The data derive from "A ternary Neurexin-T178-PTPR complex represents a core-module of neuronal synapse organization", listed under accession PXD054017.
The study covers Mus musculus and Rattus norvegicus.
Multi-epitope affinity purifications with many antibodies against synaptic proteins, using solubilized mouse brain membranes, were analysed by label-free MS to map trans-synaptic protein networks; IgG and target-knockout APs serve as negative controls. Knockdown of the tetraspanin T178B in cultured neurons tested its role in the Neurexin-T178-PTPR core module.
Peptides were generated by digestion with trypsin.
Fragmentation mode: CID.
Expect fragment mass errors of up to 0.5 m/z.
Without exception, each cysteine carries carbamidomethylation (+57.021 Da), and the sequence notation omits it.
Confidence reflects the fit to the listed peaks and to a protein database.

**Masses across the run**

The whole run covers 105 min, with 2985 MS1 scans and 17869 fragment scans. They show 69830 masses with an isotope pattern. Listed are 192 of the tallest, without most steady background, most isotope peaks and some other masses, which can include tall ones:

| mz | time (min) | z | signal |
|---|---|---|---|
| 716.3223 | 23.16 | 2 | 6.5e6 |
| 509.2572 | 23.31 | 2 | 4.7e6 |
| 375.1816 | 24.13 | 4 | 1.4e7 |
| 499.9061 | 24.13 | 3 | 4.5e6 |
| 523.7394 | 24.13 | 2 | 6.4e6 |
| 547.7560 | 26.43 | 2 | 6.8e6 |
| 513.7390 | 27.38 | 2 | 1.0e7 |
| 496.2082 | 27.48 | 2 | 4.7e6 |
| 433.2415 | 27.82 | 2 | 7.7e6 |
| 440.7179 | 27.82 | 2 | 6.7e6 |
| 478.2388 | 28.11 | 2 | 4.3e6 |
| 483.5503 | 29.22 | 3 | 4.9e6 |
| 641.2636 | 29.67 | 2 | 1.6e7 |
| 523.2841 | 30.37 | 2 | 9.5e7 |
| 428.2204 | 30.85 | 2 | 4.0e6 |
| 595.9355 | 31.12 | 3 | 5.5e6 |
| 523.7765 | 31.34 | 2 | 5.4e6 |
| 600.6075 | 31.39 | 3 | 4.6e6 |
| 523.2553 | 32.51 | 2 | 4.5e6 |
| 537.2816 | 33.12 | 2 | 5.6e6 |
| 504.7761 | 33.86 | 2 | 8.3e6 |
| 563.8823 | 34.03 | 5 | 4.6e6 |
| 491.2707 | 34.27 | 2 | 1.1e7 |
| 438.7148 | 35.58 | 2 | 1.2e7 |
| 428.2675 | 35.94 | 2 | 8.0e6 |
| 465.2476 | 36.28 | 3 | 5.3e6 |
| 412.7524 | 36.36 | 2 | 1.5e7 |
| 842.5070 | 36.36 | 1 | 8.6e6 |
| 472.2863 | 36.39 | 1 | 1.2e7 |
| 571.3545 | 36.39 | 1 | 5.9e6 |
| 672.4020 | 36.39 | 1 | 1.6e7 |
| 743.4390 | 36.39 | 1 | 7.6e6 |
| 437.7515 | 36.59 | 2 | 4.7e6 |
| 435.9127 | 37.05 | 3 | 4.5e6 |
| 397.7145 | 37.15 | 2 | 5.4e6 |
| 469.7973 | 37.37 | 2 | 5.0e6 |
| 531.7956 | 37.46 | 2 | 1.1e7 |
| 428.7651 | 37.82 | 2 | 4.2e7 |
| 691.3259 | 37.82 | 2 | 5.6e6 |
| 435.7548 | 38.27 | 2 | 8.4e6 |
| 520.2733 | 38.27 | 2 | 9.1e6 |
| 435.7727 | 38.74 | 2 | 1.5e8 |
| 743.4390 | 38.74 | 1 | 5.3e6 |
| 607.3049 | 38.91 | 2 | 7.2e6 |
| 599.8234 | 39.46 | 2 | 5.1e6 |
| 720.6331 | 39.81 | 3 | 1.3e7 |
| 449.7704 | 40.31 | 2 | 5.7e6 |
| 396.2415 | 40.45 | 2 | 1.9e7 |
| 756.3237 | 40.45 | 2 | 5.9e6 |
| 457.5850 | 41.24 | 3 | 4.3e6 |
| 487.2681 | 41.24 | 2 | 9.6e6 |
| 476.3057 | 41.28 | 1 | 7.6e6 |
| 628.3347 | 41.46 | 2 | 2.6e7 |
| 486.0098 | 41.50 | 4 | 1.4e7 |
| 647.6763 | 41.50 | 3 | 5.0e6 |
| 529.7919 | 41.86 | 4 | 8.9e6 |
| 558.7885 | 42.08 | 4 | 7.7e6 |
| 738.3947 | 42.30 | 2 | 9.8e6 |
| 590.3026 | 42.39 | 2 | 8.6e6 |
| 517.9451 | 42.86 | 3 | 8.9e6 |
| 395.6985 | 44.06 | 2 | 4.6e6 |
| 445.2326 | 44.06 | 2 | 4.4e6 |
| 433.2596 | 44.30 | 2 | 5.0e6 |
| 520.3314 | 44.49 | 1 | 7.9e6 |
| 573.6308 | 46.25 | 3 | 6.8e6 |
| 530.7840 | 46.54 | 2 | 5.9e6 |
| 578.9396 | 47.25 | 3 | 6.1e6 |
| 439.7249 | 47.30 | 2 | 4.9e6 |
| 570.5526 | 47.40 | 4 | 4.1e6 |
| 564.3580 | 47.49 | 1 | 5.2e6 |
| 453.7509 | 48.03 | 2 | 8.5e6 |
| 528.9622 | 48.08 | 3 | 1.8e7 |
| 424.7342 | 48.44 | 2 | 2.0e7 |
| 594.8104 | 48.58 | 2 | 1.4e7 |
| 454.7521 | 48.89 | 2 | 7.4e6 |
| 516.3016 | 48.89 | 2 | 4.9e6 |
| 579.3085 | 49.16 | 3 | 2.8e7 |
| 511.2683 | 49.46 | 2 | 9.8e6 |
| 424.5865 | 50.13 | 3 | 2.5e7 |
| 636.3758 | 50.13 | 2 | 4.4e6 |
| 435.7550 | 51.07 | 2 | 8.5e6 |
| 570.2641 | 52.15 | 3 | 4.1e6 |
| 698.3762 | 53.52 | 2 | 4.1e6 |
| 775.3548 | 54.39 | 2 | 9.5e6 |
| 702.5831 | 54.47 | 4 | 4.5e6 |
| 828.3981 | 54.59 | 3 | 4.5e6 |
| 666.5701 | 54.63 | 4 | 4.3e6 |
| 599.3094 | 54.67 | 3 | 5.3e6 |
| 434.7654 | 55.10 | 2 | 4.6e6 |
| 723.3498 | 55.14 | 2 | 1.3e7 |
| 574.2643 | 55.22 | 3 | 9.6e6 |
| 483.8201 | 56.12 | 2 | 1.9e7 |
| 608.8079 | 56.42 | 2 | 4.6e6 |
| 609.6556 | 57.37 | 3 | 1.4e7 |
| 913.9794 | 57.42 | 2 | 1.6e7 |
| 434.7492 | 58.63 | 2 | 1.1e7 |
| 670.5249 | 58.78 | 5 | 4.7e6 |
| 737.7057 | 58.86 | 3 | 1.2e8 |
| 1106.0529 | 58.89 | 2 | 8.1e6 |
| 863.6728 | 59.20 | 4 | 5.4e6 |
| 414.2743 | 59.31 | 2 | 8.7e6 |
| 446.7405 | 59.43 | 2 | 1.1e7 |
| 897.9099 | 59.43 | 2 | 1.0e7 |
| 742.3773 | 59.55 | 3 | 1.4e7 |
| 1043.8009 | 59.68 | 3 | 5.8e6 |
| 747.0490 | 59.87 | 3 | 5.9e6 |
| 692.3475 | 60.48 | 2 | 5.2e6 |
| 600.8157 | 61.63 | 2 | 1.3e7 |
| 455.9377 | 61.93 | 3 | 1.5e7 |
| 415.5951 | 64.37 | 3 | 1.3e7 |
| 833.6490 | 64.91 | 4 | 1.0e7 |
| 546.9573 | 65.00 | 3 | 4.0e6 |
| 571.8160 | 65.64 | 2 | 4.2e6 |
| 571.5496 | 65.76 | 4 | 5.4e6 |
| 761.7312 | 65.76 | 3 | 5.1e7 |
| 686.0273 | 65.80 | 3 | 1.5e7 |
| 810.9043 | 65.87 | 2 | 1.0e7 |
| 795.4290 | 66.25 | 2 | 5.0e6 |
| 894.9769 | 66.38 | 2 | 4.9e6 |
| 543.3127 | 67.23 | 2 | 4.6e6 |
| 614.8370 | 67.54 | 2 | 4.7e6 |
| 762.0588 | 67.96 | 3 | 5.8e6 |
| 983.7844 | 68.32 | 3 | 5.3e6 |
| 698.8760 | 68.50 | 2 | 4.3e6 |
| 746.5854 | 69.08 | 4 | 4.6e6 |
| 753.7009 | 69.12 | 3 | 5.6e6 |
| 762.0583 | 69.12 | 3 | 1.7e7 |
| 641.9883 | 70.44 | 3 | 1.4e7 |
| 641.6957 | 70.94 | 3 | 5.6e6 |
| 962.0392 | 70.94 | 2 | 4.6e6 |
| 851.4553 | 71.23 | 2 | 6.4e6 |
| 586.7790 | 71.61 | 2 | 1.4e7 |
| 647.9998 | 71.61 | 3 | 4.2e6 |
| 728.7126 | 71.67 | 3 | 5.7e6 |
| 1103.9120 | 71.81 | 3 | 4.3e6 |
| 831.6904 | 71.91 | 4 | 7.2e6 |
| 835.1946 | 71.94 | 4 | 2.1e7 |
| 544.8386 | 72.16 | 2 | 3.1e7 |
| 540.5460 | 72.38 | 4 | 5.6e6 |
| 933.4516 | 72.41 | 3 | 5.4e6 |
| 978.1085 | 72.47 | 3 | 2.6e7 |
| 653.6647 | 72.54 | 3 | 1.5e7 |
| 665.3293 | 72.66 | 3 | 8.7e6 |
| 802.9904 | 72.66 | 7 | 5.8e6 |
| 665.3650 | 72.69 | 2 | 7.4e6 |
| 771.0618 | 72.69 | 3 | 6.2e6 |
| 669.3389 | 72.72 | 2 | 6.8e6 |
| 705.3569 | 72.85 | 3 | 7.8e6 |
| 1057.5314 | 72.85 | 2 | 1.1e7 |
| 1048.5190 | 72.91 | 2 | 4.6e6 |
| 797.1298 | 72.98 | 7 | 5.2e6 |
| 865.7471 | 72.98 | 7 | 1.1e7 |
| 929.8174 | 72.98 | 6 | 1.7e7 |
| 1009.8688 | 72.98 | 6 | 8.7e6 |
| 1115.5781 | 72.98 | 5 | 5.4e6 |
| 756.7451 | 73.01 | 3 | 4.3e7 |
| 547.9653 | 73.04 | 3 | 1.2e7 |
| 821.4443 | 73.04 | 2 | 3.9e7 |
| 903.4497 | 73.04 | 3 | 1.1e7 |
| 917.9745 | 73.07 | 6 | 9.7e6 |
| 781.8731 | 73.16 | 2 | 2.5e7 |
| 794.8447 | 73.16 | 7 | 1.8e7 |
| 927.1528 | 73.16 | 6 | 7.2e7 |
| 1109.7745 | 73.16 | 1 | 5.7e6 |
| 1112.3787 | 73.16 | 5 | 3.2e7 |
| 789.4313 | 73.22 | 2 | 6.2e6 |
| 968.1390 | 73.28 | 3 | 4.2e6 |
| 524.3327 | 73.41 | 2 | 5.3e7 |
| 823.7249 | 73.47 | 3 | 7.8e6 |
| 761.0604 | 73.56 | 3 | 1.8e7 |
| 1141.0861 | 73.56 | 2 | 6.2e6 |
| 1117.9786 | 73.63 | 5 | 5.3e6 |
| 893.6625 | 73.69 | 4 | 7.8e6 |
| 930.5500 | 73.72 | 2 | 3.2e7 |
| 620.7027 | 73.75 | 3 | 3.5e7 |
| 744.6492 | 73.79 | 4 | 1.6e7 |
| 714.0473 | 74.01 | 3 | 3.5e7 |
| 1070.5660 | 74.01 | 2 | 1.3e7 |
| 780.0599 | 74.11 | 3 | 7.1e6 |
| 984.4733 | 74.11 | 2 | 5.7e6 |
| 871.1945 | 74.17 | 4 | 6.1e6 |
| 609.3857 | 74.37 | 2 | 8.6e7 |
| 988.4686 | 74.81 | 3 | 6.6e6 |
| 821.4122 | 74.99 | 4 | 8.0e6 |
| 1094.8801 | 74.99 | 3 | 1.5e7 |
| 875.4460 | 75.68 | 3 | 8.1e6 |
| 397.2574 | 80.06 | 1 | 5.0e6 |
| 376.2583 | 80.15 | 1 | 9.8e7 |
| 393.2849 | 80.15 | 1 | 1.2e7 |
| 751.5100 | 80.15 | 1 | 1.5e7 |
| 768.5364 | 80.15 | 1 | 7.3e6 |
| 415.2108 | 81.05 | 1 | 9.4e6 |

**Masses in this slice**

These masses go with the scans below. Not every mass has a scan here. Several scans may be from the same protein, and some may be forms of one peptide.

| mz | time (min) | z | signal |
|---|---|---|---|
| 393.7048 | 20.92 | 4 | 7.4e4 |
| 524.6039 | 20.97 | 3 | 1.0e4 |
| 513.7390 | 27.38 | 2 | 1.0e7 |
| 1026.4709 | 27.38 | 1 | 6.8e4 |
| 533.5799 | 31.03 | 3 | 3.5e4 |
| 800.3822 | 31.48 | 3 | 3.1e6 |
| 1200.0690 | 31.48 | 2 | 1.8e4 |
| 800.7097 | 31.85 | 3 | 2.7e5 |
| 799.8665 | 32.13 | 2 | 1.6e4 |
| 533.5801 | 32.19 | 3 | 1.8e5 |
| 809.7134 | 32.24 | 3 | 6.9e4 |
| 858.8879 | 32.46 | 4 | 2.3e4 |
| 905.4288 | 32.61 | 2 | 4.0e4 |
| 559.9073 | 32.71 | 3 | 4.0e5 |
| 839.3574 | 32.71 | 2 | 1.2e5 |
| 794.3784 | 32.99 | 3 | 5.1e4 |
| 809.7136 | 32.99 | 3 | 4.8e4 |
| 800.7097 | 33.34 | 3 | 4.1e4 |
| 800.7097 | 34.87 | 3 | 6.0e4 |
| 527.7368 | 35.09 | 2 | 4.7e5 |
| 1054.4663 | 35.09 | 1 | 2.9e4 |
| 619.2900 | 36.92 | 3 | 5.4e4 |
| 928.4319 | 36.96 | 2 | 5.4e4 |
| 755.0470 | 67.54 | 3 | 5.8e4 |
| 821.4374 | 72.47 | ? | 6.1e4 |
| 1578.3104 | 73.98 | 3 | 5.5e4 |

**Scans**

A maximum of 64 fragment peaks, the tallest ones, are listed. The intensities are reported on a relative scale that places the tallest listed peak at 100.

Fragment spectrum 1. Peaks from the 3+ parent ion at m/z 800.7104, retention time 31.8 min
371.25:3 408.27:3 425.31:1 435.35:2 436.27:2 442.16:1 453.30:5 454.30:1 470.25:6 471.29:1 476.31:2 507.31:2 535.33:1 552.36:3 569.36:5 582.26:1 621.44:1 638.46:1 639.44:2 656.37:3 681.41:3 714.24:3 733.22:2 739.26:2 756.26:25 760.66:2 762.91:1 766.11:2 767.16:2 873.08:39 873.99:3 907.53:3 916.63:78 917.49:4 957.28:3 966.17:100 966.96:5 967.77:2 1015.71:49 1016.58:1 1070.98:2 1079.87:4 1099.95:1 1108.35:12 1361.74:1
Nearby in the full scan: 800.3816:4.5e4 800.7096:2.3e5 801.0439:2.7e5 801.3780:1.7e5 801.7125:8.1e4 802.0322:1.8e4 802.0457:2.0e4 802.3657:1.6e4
Identified fragments: 681.41 y12++, 760.66 y14++, 873.08 y16++, 916.63 y17++, 966.17 y18++, 1015.71 y19++, 1079.87 y20++, 1108.35 y21++, 739.26 y21+++, 371.25 b4, 470.25 b5, 569.36 b6, 656.37 b7, 907.53 y17-H2O++, 453.30 b5-NH3, 552.36 b6-NH3, 639.44 b7-NH3, 454.30 b5-NH3 isotope, 471.29 b5 isotope
Top candidate: NAGQVVSPQSAPACAENKN[Deamidated]DVSR (tentative, 45%) / NAGQVVSPQSAPACAEN[Deamidated]KNDVSR (tentative, 40%)
The doubt is over which residue is modified.

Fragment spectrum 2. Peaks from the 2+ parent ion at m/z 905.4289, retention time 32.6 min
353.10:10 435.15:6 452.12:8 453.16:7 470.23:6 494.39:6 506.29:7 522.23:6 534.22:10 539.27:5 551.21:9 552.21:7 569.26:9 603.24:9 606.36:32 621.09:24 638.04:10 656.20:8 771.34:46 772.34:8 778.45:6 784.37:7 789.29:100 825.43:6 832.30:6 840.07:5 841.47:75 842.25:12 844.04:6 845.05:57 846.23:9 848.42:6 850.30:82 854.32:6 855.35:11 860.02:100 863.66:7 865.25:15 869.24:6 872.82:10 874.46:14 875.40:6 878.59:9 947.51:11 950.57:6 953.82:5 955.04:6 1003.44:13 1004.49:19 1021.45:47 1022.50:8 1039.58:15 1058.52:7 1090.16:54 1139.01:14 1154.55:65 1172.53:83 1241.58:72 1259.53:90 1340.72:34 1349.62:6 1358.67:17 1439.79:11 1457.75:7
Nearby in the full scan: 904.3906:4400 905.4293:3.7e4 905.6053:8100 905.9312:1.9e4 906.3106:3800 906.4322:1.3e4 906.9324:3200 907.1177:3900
Identified fragments: 789.29 y7, 947.51 y9, 1172.53 y11, 1241.58 y12, 1340.72 y13, 1439.79 y14, 784.37 y15++, 848.42 y17++, 470.23 b5, 569.26 b6, 638.04 b7, 863.66 b9, 950.57 b10, 1021.45 b11, 1349.62 b14, 603.24 y5-H2O, 1058.52 y10-NH3, 353.10 b4-H2O, 452.12 b5-H2O, 551.21 b6-H2O, 1003.44 b11-H2O, 1004.49 b11-NH3, 1022.50 b11 isotope
Top candidate: NAGQVVS[Dehydrated]PQSAPACAENK (tentative, 50%) / NAGQVVSPQS[Dehydrated]APACAENK (doubtful, 25%)
The doubt is over which residue is modified.

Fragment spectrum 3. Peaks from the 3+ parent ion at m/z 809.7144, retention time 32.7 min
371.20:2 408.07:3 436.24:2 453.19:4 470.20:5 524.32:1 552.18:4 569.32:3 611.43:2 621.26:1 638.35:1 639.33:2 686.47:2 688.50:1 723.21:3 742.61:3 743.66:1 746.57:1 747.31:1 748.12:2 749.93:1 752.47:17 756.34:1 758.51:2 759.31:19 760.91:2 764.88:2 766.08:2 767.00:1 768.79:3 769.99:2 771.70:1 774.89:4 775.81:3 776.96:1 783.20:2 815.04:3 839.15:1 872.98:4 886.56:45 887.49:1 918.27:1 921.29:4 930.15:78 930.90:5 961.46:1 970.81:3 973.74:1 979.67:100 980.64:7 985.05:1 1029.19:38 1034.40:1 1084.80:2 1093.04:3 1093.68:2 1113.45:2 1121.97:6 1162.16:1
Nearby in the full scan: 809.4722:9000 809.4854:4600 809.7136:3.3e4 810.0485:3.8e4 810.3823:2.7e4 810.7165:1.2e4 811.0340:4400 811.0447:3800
Identified fragments: 886.56 y16++, 930.15 y17++, 979.67 y18++, 1029.19 y19++, 1093.04 y20++, 748.12 y21+++, 371.20 b4, 470.20 b5, 569.32 b6, 453.19 b5-NH3, 552.18 b6-NH3
Top candidate: NAGQVVSPQS[Formyl]APACAENKNDVSR (doubtful, 25%) / NAGQVVSPQSAPACAENKNDVS[Formyl]R (doubtful, 10%)
The doubt is over which residue is modified.

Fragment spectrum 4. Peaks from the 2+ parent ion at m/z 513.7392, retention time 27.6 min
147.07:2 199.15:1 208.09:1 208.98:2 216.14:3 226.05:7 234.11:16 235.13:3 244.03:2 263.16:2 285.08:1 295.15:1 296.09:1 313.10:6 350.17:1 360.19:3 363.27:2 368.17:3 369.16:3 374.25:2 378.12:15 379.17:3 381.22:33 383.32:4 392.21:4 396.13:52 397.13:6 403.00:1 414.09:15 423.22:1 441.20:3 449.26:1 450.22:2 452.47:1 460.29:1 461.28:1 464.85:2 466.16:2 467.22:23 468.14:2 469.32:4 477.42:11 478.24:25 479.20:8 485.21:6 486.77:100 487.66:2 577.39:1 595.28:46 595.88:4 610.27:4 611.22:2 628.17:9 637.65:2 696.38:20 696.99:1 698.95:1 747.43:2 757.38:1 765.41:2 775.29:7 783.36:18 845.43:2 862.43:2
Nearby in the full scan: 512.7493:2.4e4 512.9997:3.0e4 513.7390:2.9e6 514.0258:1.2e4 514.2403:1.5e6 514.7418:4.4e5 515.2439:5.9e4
Identified fragments: 234.11 y2, 381.22 y3, 595.28 y5, 696.38 y6, 783.36 y7, 392.21 y7++, 244.03 b2, 363.27 y3-H2O, 478.24 y4-H2O, 226.05 b2-H2O, 313.10 b3-H2O, 414.09 b4-H2O, 628.17 b6-H2O, 775.29 b7-H2O, 862.43 b8-H2O
Top candidate: ENSTVDFSK (confident, 99%)

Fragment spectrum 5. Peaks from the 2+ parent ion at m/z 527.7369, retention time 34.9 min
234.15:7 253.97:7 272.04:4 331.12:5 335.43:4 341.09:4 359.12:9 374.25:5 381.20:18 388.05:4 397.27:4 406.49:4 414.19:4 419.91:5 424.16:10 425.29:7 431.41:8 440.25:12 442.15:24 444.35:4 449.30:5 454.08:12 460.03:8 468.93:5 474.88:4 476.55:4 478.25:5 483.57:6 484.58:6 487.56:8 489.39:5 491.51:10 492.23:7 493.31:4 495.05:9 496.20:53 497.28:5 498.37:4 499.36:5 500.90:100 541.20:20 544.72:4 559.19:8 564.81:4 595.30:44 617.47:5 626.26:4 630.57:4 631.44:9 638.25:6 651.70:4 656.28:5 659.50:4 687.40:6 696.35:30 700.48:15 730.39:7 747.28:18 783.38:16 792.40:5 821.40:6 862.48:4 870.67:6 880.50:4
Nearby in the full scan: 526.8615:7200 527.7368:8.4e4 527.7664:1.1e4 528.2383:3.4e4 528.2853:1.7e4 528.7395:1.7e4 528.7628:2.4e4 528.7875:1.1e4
Compared with scan 4, the neutral mass is about 28.00 Da heavier. The peaks in common include that scan's y2, y3, y5, y6 and y7. Shifted by that mass: that scan's b2 to 272.04.
Identified fragments: 234.15 y2, 381.20 y3, 496.20 y4, 595.30 y5, 696.35 y6, 783.38 y7, 272.04 b2, 359.12 b3, 559.19 b5, 821.40 b7, 478.25 y4-H2O, 440.25 y8-H2O++, 253.97 b2-H2O, 341.09 b3-H2O, 442.15 b4-H2O, 541.20 b5-H2O, 656.28 b6-H2O, 331.12 a3, 497.28 y4 isotope
Top candidate: [Formyl]-ENSTVDFSK (fairly confident, 85%)

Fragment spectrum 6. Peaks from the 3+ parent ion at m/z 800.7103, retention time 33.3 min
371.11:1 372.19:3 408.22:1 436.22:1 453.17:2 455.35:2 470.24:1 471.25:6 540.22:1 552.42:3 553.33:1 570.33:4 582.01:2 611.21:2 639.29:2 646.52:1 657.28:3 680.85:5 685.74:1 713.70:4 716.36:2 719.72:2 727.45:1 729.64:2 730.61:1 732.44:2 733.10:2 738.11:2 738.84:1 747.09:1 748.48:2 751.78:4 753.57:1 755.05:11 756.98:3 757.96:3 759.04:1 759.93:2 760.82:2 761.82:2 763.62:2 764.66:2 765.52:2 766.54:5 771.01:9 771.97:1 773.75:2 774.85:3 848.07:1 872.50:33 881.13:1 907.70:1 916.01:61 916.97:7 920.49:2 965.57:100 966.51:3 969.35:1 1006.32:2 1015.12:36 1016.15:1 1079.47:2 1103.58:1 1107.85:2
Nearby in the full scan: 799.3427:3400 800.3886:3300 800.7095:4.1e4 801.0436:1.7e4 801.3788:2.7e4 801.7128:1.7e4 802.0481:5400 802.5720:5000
Identified fragments: 680.85 y12++, 759.93 y14++, 872.50 y16++, 916.01 y17++, 965.57 y18++, 1015.12 y19++, 372.19 b4, 471.25 b5, 570.33 b6, 657.28 b7, 552.42 b6-H2O, 639.29 b7-H2O
Top candidate: NAGQ[Deamidated]VVSPQSAPACAENKNDVSR (tentative, 45%) / N[Deamidated]AGQVVSPQSAPACAENKNDVSR (tentative, 40%)
The doubt is over which residue is modified.

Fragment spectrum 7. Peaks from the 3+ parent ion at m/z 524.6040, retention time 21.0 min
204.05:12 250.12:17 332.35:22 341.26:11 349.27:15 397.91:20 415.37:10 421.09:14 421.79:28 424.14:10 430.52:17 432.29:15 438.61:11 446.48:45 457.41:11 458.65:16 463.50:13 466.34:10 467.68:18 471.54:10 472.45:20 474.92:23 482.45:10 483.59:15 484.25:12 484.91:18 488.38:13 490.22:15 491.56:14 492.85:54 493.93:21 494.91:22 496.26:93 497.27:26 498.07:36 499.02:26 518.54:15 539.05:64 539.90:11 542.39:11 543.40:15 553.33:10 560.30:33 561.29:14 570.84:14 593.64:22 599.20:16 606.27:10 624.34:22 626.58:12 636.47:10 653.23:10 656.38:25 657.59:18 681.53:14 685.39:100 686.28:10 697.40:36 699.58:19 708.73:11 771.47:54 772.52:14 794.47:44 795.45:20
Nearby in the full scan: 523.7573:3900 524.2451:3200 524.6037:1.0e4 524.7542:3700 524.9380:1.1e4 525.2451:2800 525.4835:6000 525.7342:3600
Identified fragments: 432.29 y3, 560.30 y4, 697.40 y5, 794.47 y6, 446.48 y7++, 474.92 y8++, 539.05 y9++, 496.26 b4, 624.34 b5, 341.26 b6++, 570.84 b10++, 699.58 b12++, 250.12 b2-H2O, 397.91 y6++ or y10+++, 497.27 b4 isotope, 561.29 y4 isotope, 795.45 y6 isotope
Top candidate: [Gln->pyro-Glu]-QRLDKGPPHQQER (confident, 99%)

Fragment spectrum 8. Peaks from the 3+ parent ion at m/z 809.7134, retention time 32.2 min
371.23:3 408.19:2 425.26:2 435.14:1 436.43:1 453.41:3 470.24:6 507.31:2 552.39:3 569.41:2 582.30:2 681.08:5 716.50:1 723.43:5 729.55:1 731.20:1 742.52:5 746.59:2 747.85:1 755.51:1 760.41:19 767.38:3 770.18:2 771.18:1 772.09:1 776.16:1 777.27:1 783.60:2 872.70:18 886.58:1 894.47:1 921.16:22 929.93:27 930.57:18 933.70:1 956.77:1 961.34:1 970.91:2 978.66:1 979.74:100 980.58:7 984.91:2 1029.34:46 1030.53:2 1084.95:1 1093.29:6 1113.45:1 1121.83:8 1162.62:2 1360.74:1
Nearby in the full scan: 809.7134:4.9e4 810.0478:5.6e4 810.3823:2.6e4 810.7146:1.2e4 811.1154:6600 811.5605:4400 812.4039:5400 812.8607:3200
Identified fragments: 681.08 y12++, 872.70 y16++, 929.93 y17++, 979.74 y18++, 1029.34 y19++, 1093.29 y20++, 1121.83 y21++, 371.23 b4, 470.24 b5, 921.16 y17-H2O++, 453.41 b5-NH3, 552.39 b6-NH3
Top candidate: NAGQVVS[Formyl]PQSAPACAENKNDVSR (doubtful, 25%) / NAGQVVSPQS[Formyl]APACAENKNDVSR (doubtful, 15%)
The doubt is over which residue is modified.

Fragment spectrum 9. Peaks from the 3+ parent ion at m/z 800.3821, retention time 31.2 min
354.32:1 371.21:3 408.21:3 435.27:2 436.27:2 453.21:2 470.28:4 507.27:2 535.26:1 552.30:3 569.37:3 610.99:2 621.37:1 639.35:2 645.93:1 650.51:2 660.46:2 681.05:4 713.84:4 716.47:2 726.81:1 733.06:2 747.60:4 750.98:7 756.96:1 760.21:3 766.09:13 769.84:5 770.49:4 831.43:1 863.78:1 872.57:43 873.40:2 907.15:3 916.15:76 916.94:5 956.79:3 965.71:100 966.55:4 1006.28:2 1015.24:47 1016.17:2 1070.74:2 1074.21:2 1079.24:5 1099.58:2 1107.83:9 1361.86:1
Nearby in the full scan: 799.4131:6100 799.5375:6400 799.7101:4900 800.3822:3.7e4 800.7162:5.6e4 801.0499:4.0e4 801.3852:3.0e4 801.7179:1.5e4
Identified fragments: 681.05 y12++, 760.21 y14++, 872.57 y16++, 916.15 y17++, 965.71 y18++, 1015.24 y19++, 1079.24 y20++, 1107.83 y21++, 371.21 b4, 470.28 b5, 569.37 b6, 750.98 y14-H2O++, 907.15 y17-H2O++, 453.21 b5-NH3, 552.30 b6-NH3, 639.35 b7-NH3
Top candidate: NAGQVVSPQSAPACAENKNDVSR (fairly confident, 90%)

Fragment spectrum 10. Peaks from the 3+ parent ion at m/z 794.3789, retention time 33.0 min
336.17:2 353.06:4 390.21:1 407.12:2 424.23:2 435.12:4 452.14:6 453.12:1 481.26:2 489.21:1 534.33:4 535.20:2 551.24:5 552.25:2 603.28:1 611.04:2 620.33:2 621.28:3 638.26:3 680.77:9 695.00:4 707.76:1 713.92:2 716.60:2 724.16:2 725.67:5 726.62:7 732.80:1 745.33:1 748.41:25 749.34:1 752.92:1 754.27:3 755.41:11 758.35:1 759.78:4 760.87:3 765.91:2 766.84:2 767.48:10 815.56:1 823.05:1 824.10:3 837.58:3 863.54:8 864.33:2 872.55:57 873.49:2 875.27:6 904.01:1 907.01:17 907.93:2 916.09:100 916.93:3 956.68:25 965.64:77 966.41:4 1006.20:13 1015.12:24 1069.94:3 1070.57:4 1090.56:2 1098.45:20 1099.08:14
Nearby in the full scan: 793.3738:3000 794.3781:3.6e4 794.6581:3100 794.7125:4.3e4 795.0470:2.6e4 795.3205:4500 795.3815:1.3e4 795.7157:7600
Identified fragments: none
Top candidate: no confident match

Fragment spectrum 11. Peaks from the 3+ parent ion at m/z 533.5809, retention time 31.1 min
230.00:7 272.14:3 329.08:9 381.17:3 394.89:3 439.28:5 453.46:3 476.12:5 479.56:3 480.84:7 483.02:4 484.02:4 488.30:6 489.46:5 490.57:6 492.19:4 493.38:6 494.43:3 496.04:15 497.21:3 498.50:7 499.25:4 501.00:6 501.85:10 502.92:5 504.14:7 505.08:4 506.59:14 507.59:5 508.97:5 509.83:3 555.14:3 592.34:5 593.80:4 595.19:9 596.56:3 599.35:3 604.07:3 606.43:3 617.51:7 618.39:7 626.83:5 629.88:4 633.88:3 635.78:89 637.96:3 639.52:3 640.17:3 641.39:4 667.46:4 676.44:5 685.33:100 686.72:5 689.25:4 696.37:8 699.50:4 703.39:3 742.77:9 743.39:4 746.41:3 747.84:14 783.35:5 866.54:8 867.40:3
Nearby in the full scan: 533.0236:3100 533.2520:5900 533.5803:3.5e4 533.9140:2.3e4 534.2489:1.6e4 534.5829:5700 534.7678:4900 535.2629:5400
Compared with scan 4, this peptide measures about 572.26 Da heavier. Recurring here: scan 4's y3, y5, y6 and y7.
Identified fragments: 381.17 y3, 496.04 y4, 595.19 y5, 696.37 y6, 783.35 y7, 635.78 y11++, 685.33 y12++, 742.77 y13++, 230.00 b2, 329.08 b3, 497.21 y4 isotope
Top candidate: NDVSREN[Deamidated]STVDFSK (fairly confident, 95%)

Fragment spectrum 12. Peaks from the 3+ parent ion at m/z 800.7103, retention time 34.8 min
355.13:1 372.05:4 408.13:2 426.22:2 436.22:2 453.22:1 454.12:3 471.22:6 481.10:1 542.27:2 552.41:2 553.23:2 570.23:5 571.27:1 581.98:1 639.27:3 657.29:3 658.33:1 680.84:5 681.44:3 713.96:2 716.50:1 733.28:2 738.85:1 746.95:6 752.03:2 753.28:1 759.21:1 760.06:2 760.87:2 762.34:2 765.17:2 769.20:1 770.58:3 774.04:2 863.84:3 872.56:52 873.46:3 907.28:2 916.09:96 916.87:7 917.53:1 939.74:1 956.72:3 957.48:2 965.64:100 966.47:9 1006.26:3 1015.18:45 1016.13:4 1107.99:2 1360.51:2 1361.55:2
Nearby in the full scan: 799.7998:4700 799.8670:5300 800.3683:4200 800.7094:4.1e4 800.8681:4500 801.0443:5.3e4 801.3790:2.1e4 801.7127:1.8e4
Compared with scan 9, the neutral mass is about 0.98 Da heavier. Shared peaks include scan 9's y12++, y14++, y16++, y17++, y18++ and y19++.
Identified fragments: 680.84 y12++, 760.06 y14++, 872.56 y16++, 916.09 y17++, 965.64 y18++, 1015.18 y19++, 372.05 b4, 471.22 b5, 570.23 b6, 657.29 b7, 454.12 b5-NH3, 553.23 b6-NH3, 639.27 b7-H2O, 571.27 b6 isotope, 658.33 b7 isotope
Top candidate: NAGQ[Deamidated]VVSPQSAPACAENKNDVSR (tentative, 50%) / N[Deamidated]AGQVVSPQSAPACAENKNDVSR (doubtful, 35%)
The doubt is over which residue is modified.

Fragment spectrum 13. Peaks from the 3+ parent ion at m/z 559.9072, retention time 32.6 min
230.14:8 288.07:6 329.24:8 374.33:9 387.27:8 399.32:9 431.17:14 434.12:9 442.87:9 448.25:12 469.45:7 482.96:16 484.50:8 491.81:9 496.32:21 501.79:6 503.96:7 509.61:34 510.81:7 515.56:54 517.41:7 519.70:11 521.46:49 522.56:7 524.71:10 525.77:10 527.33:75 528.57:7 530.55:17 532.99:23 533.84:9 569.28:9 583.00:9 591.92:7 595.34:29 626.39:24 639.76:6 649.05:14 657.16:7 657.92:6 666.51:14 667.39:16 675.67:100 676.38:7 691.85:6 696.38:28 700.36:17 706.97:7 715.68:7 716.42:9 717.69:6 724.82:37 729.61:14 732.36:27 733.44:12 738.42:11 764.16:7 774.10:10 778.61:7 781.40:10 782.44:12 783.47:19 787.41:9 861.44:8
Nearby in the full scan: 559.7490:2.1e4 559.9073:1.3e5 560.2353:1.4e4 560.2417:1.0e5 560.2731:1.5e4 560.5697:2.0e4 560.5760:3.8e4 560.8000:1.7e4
Against scan 11, the neutral mass is about 78.98 Da heavier. Recurring here: that scan's b2, b3, y4, y5, y6 and y7. Shifted by that mass, divided by the ion's charge: scan 11's y11++ to 675.67, y12++ to 724.82, y13++ to 782.44.
Identified fragments: 496.32 y4, 595.34 y5, 696.38 y6, 783.47 y7, 675.67 y11++, 724.82 y12++, 782.44 y13++, 230.14 b2, 329.24 b3, 781.40 b6, 448.25 b7++, 491.81 b8++, 626.39 y11-H3PO4++, 399.32 b7-H3PO4++, 442.87 b8-H3PO4++, 717.69 b13-H3PO4++, 583.00 b10-H2O++ or y10-H2O++, 527.33 precursor-H3PO4+++
Top candidate: NDVS[Phospho]RENSTVDFSK (fairly confident, 90%)

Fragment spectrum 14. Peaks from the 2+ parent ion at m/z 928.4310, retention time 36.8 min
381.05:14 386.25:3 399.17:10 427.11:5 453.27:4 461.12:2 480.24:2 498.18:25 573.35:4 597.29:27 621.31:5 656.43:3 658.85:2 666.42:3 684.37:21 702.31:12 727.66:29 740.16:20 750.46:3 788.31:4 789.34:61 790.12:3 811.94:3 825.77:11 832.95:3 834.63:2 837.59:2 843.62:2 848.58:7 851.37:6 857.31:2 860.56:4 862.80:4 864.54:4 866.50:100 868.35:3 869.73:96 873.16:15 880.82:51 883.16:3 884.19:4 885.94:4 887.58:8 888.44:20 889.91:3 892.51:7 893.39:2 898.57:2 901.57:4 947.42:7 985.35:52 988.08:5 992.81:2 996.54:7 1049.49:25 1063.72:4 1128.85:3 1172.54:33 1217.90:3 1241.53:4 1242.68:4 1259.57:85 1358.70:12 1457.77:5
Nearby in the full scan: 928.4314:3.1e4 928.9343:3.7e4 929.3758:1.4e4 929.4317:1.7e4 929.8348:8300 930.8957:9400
Identified fragments: 461.12 y4, 621.31 y5, 789.34 y7, 947.42 y9, 1172.54 y11, 1259.57 y12, 1358.70 y13, 1457.77 y14, 399.17 b4, 498.18 b5, 597.29 b6, 684.37 b7, 996.54 b10, 1241.53 y12-H2O, 381.05 b4-H2O, 480.24 b5-H2O, 666.42 b7-H2O, 892.51 b9-NH3, 1049.49 b11-H2O, 656.43 a7, 893.39 b9-NH3 isotope
Top candidate: [Formyl]-NAGQVVSPQSAPACAENK (fairly confident, 90%)

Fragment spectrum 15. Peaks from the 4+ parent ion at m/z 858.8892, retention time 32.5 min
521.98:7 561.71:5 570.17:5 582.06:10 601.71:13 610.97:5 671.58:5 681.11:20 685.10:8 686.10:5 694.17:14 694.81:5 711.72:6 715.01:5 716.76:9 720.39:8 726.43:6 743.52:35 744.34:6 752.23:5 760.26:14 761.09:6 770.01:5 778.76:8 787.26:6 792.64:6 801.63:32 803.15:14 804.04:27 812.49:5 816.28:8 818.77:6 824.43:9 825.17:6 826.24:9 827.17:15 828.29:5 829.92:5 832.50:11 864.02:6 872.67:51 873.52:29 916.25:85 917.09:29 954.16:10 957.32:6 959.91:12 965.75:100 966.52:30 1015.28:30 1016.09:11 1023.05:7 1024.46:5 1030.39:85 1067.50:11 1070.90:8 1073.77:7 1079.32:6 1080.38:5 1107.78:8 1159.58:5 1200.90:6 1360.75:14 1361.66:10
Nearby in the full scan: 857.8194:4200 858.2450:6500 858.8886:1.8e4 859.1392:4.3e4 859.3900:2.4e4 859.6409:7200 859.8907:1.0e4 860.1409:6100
Identified fragments: 716.76 y13++, 760.26 y14++, 824.43 y15++, 872.67 y16++, 916.25 y17++, 965.75 y18++, 720.39 y20+++, 959.91 y27+++, 1030.39 y29+++, 801.63 b15++, 1015.28 y19++ or b9-H2O
Top candidate: QSEPNSM[Oxidation]DKNAGQVVSPQSAPACAENKN[Deamidated]DVSR (doubtful, 35%) / QSEPNSM[Oxidation]DKNAGQVVSPQSAPACAEN[Deamidated]KNDVSR (doubtful, 30%) / QSEPNSM[Oxidation]DKNAGQVVSPQ[Deamidated]SAPACAENKNDVSR (doubtful, 5%)
The doubt is over which residue is modified.

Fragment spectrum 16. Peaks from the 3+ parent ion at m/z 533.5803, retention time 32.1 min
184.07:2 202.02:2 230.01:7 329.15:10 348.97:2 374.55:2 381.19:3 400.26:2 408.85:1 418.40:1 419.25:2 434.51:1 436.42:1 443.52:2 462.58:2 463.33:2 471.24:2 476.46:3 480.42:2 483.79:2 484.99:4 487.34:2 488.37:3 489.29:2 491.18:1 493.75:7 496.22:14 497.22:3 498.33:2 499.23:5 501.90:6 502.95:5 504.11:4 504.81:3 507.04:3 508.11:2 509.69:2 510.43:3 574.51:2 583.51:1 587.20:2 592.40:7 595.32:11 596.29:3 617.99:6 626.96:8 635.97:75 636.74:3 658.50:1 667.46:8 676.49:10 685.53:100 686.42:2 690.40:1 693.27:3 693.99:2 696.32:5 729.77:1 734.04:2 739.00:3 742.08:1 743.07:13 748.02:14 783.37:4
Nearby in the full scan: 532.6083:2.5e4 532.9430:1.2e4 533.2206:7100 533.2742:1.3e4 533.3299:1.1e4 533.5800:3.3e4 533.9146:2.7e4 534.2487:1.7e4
Same precursor as scan 11. Shared peaks include that scan's y3, y4, y5, y6, y7, y11++, y12++ and y13++.
Identified fragments: 381.19 y3, 496.22 y4, 595.32 y5, 696.32 y6, 783.37 y7, 592.40 y10++, 635.97 y11++, 685.53 y12++, 743.07 y13++, 230.01 b2, 329.15 b3, 626.96 y11-H2O++, 676.49 y12-H2O++, 497.22 y4 isotope, 596.29 y5 isotope
Top candidate: NDVSREN[Deamidated]STVDFSK (fairly confident, 95%)

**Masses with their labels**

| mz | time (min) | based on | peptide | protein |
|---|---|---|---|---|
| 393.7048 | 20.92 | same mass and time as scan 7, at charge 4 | [Gln->pyro-Glu]-QRLDKGPPHQQER | Slc4a10 |
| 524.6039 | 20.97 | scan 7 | [Gln->pyro-Glu]-QRLDKGPPHQQER | Slc4a10 |
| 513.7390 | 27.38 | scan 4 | ENSTVDFSK | Slc4a10 (or a close relative) |
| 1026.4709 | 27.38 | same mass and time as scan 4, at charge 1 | ENSTVDFSK | Slc4a10 (or a close relative) |
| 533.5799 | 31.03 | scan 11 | NDVSREN[Deamidated]STVDFSK | Slc4a10 |
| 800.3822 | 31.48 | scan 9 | NAGQVVSPQSAPACAENKNDVSR | Slc4a10 |
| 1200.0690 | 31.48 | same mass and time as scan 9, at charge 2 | NAGQVVSPQSAPACAENKNDVSR | Slc4a10 |
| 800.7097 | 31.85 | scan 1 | NAGQVVSPQSAPACAENKN[Deamidated]DVSR (site uncertain) | Slc4a10 |
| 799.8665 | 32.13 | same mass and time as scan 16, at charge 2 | NDVSREN[Deamidated]STVDFSK | Slc4a10 |
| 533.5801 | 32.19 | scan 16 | NDVSREN[Deamidated]STVDFSK | Slc4a10 |
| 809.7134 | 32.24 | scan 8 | NAGQVVS[Formyl]PQSAPACAENKNDVSR (only a guess) | Slc4a10, if the peptide is right |
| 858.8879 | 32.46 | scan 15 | QSEPNSM[Oxidation]DKNAGQVVSPQSAPACAENKN[Deamidated]DVSR (only a guess) | Slc4a10, if the peptide is right |
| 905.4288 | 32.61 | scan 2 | NAGQVVS[Dehydrated]PQSAPACAENK (only a guess) | Slc4a10, if the peptide is right |
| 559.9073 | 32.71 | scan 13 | NDVS[Phospho]RENSTVDFSK | Slc4a10 |
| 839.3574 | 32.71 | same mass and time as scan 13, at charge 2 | NDVS[Phospho]RENSTVDFSK | Slc4a10 |
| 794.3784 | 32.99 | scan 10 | no label | - |
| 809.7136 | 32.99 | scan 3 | NAGQVVSPQS[Formyl]APACAENKNDVSR (only a guess) | Slc4a10, if the peptide is right |
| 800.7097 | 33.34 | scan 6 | NAGQ[Deamidated]VVSPQSAPACAENKNDVSR (site uncertain) | Slc4a10 |
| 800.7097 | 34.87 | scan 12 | NAGQ[Deamidated]VVSPQSAPACAENKNDVSR (site uncertain) | Slc4a10 |
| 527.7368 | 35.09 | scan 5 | [Formyl]-ENSTVDFSK | Slc4a10 (or a close relative) |
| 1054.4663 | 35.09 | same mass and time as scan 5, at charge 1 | [Formyl]-ENSTVDFSK | Slc4a10 (or a close relative) |
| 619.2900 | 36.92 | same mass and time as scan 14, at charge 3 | [Formyl]-NAGQVVSPQSAPACAENK | Slc4a10 |
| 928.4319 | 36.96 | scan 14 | [Formyl]-NAGQVVSPQSAPACAENK | Slc4a10 |
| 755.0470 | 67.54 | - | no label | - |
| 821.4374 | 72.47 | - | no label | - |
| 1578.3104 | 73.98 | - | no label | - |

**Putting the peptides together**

- Scans 1, 4, 5, 6, 7, 9, 11, 12, 13, 14 and 16: 5 peptides of Sodium-driven chloride bicarbonate exchanger (Slc4a10, Q5DTL9). These scans cover residues 255-286 and 303-315 of its 1118 residues. 1 of the peptides could also come from a close relative. Scans 2, 3, 8 and 15 may belong here too.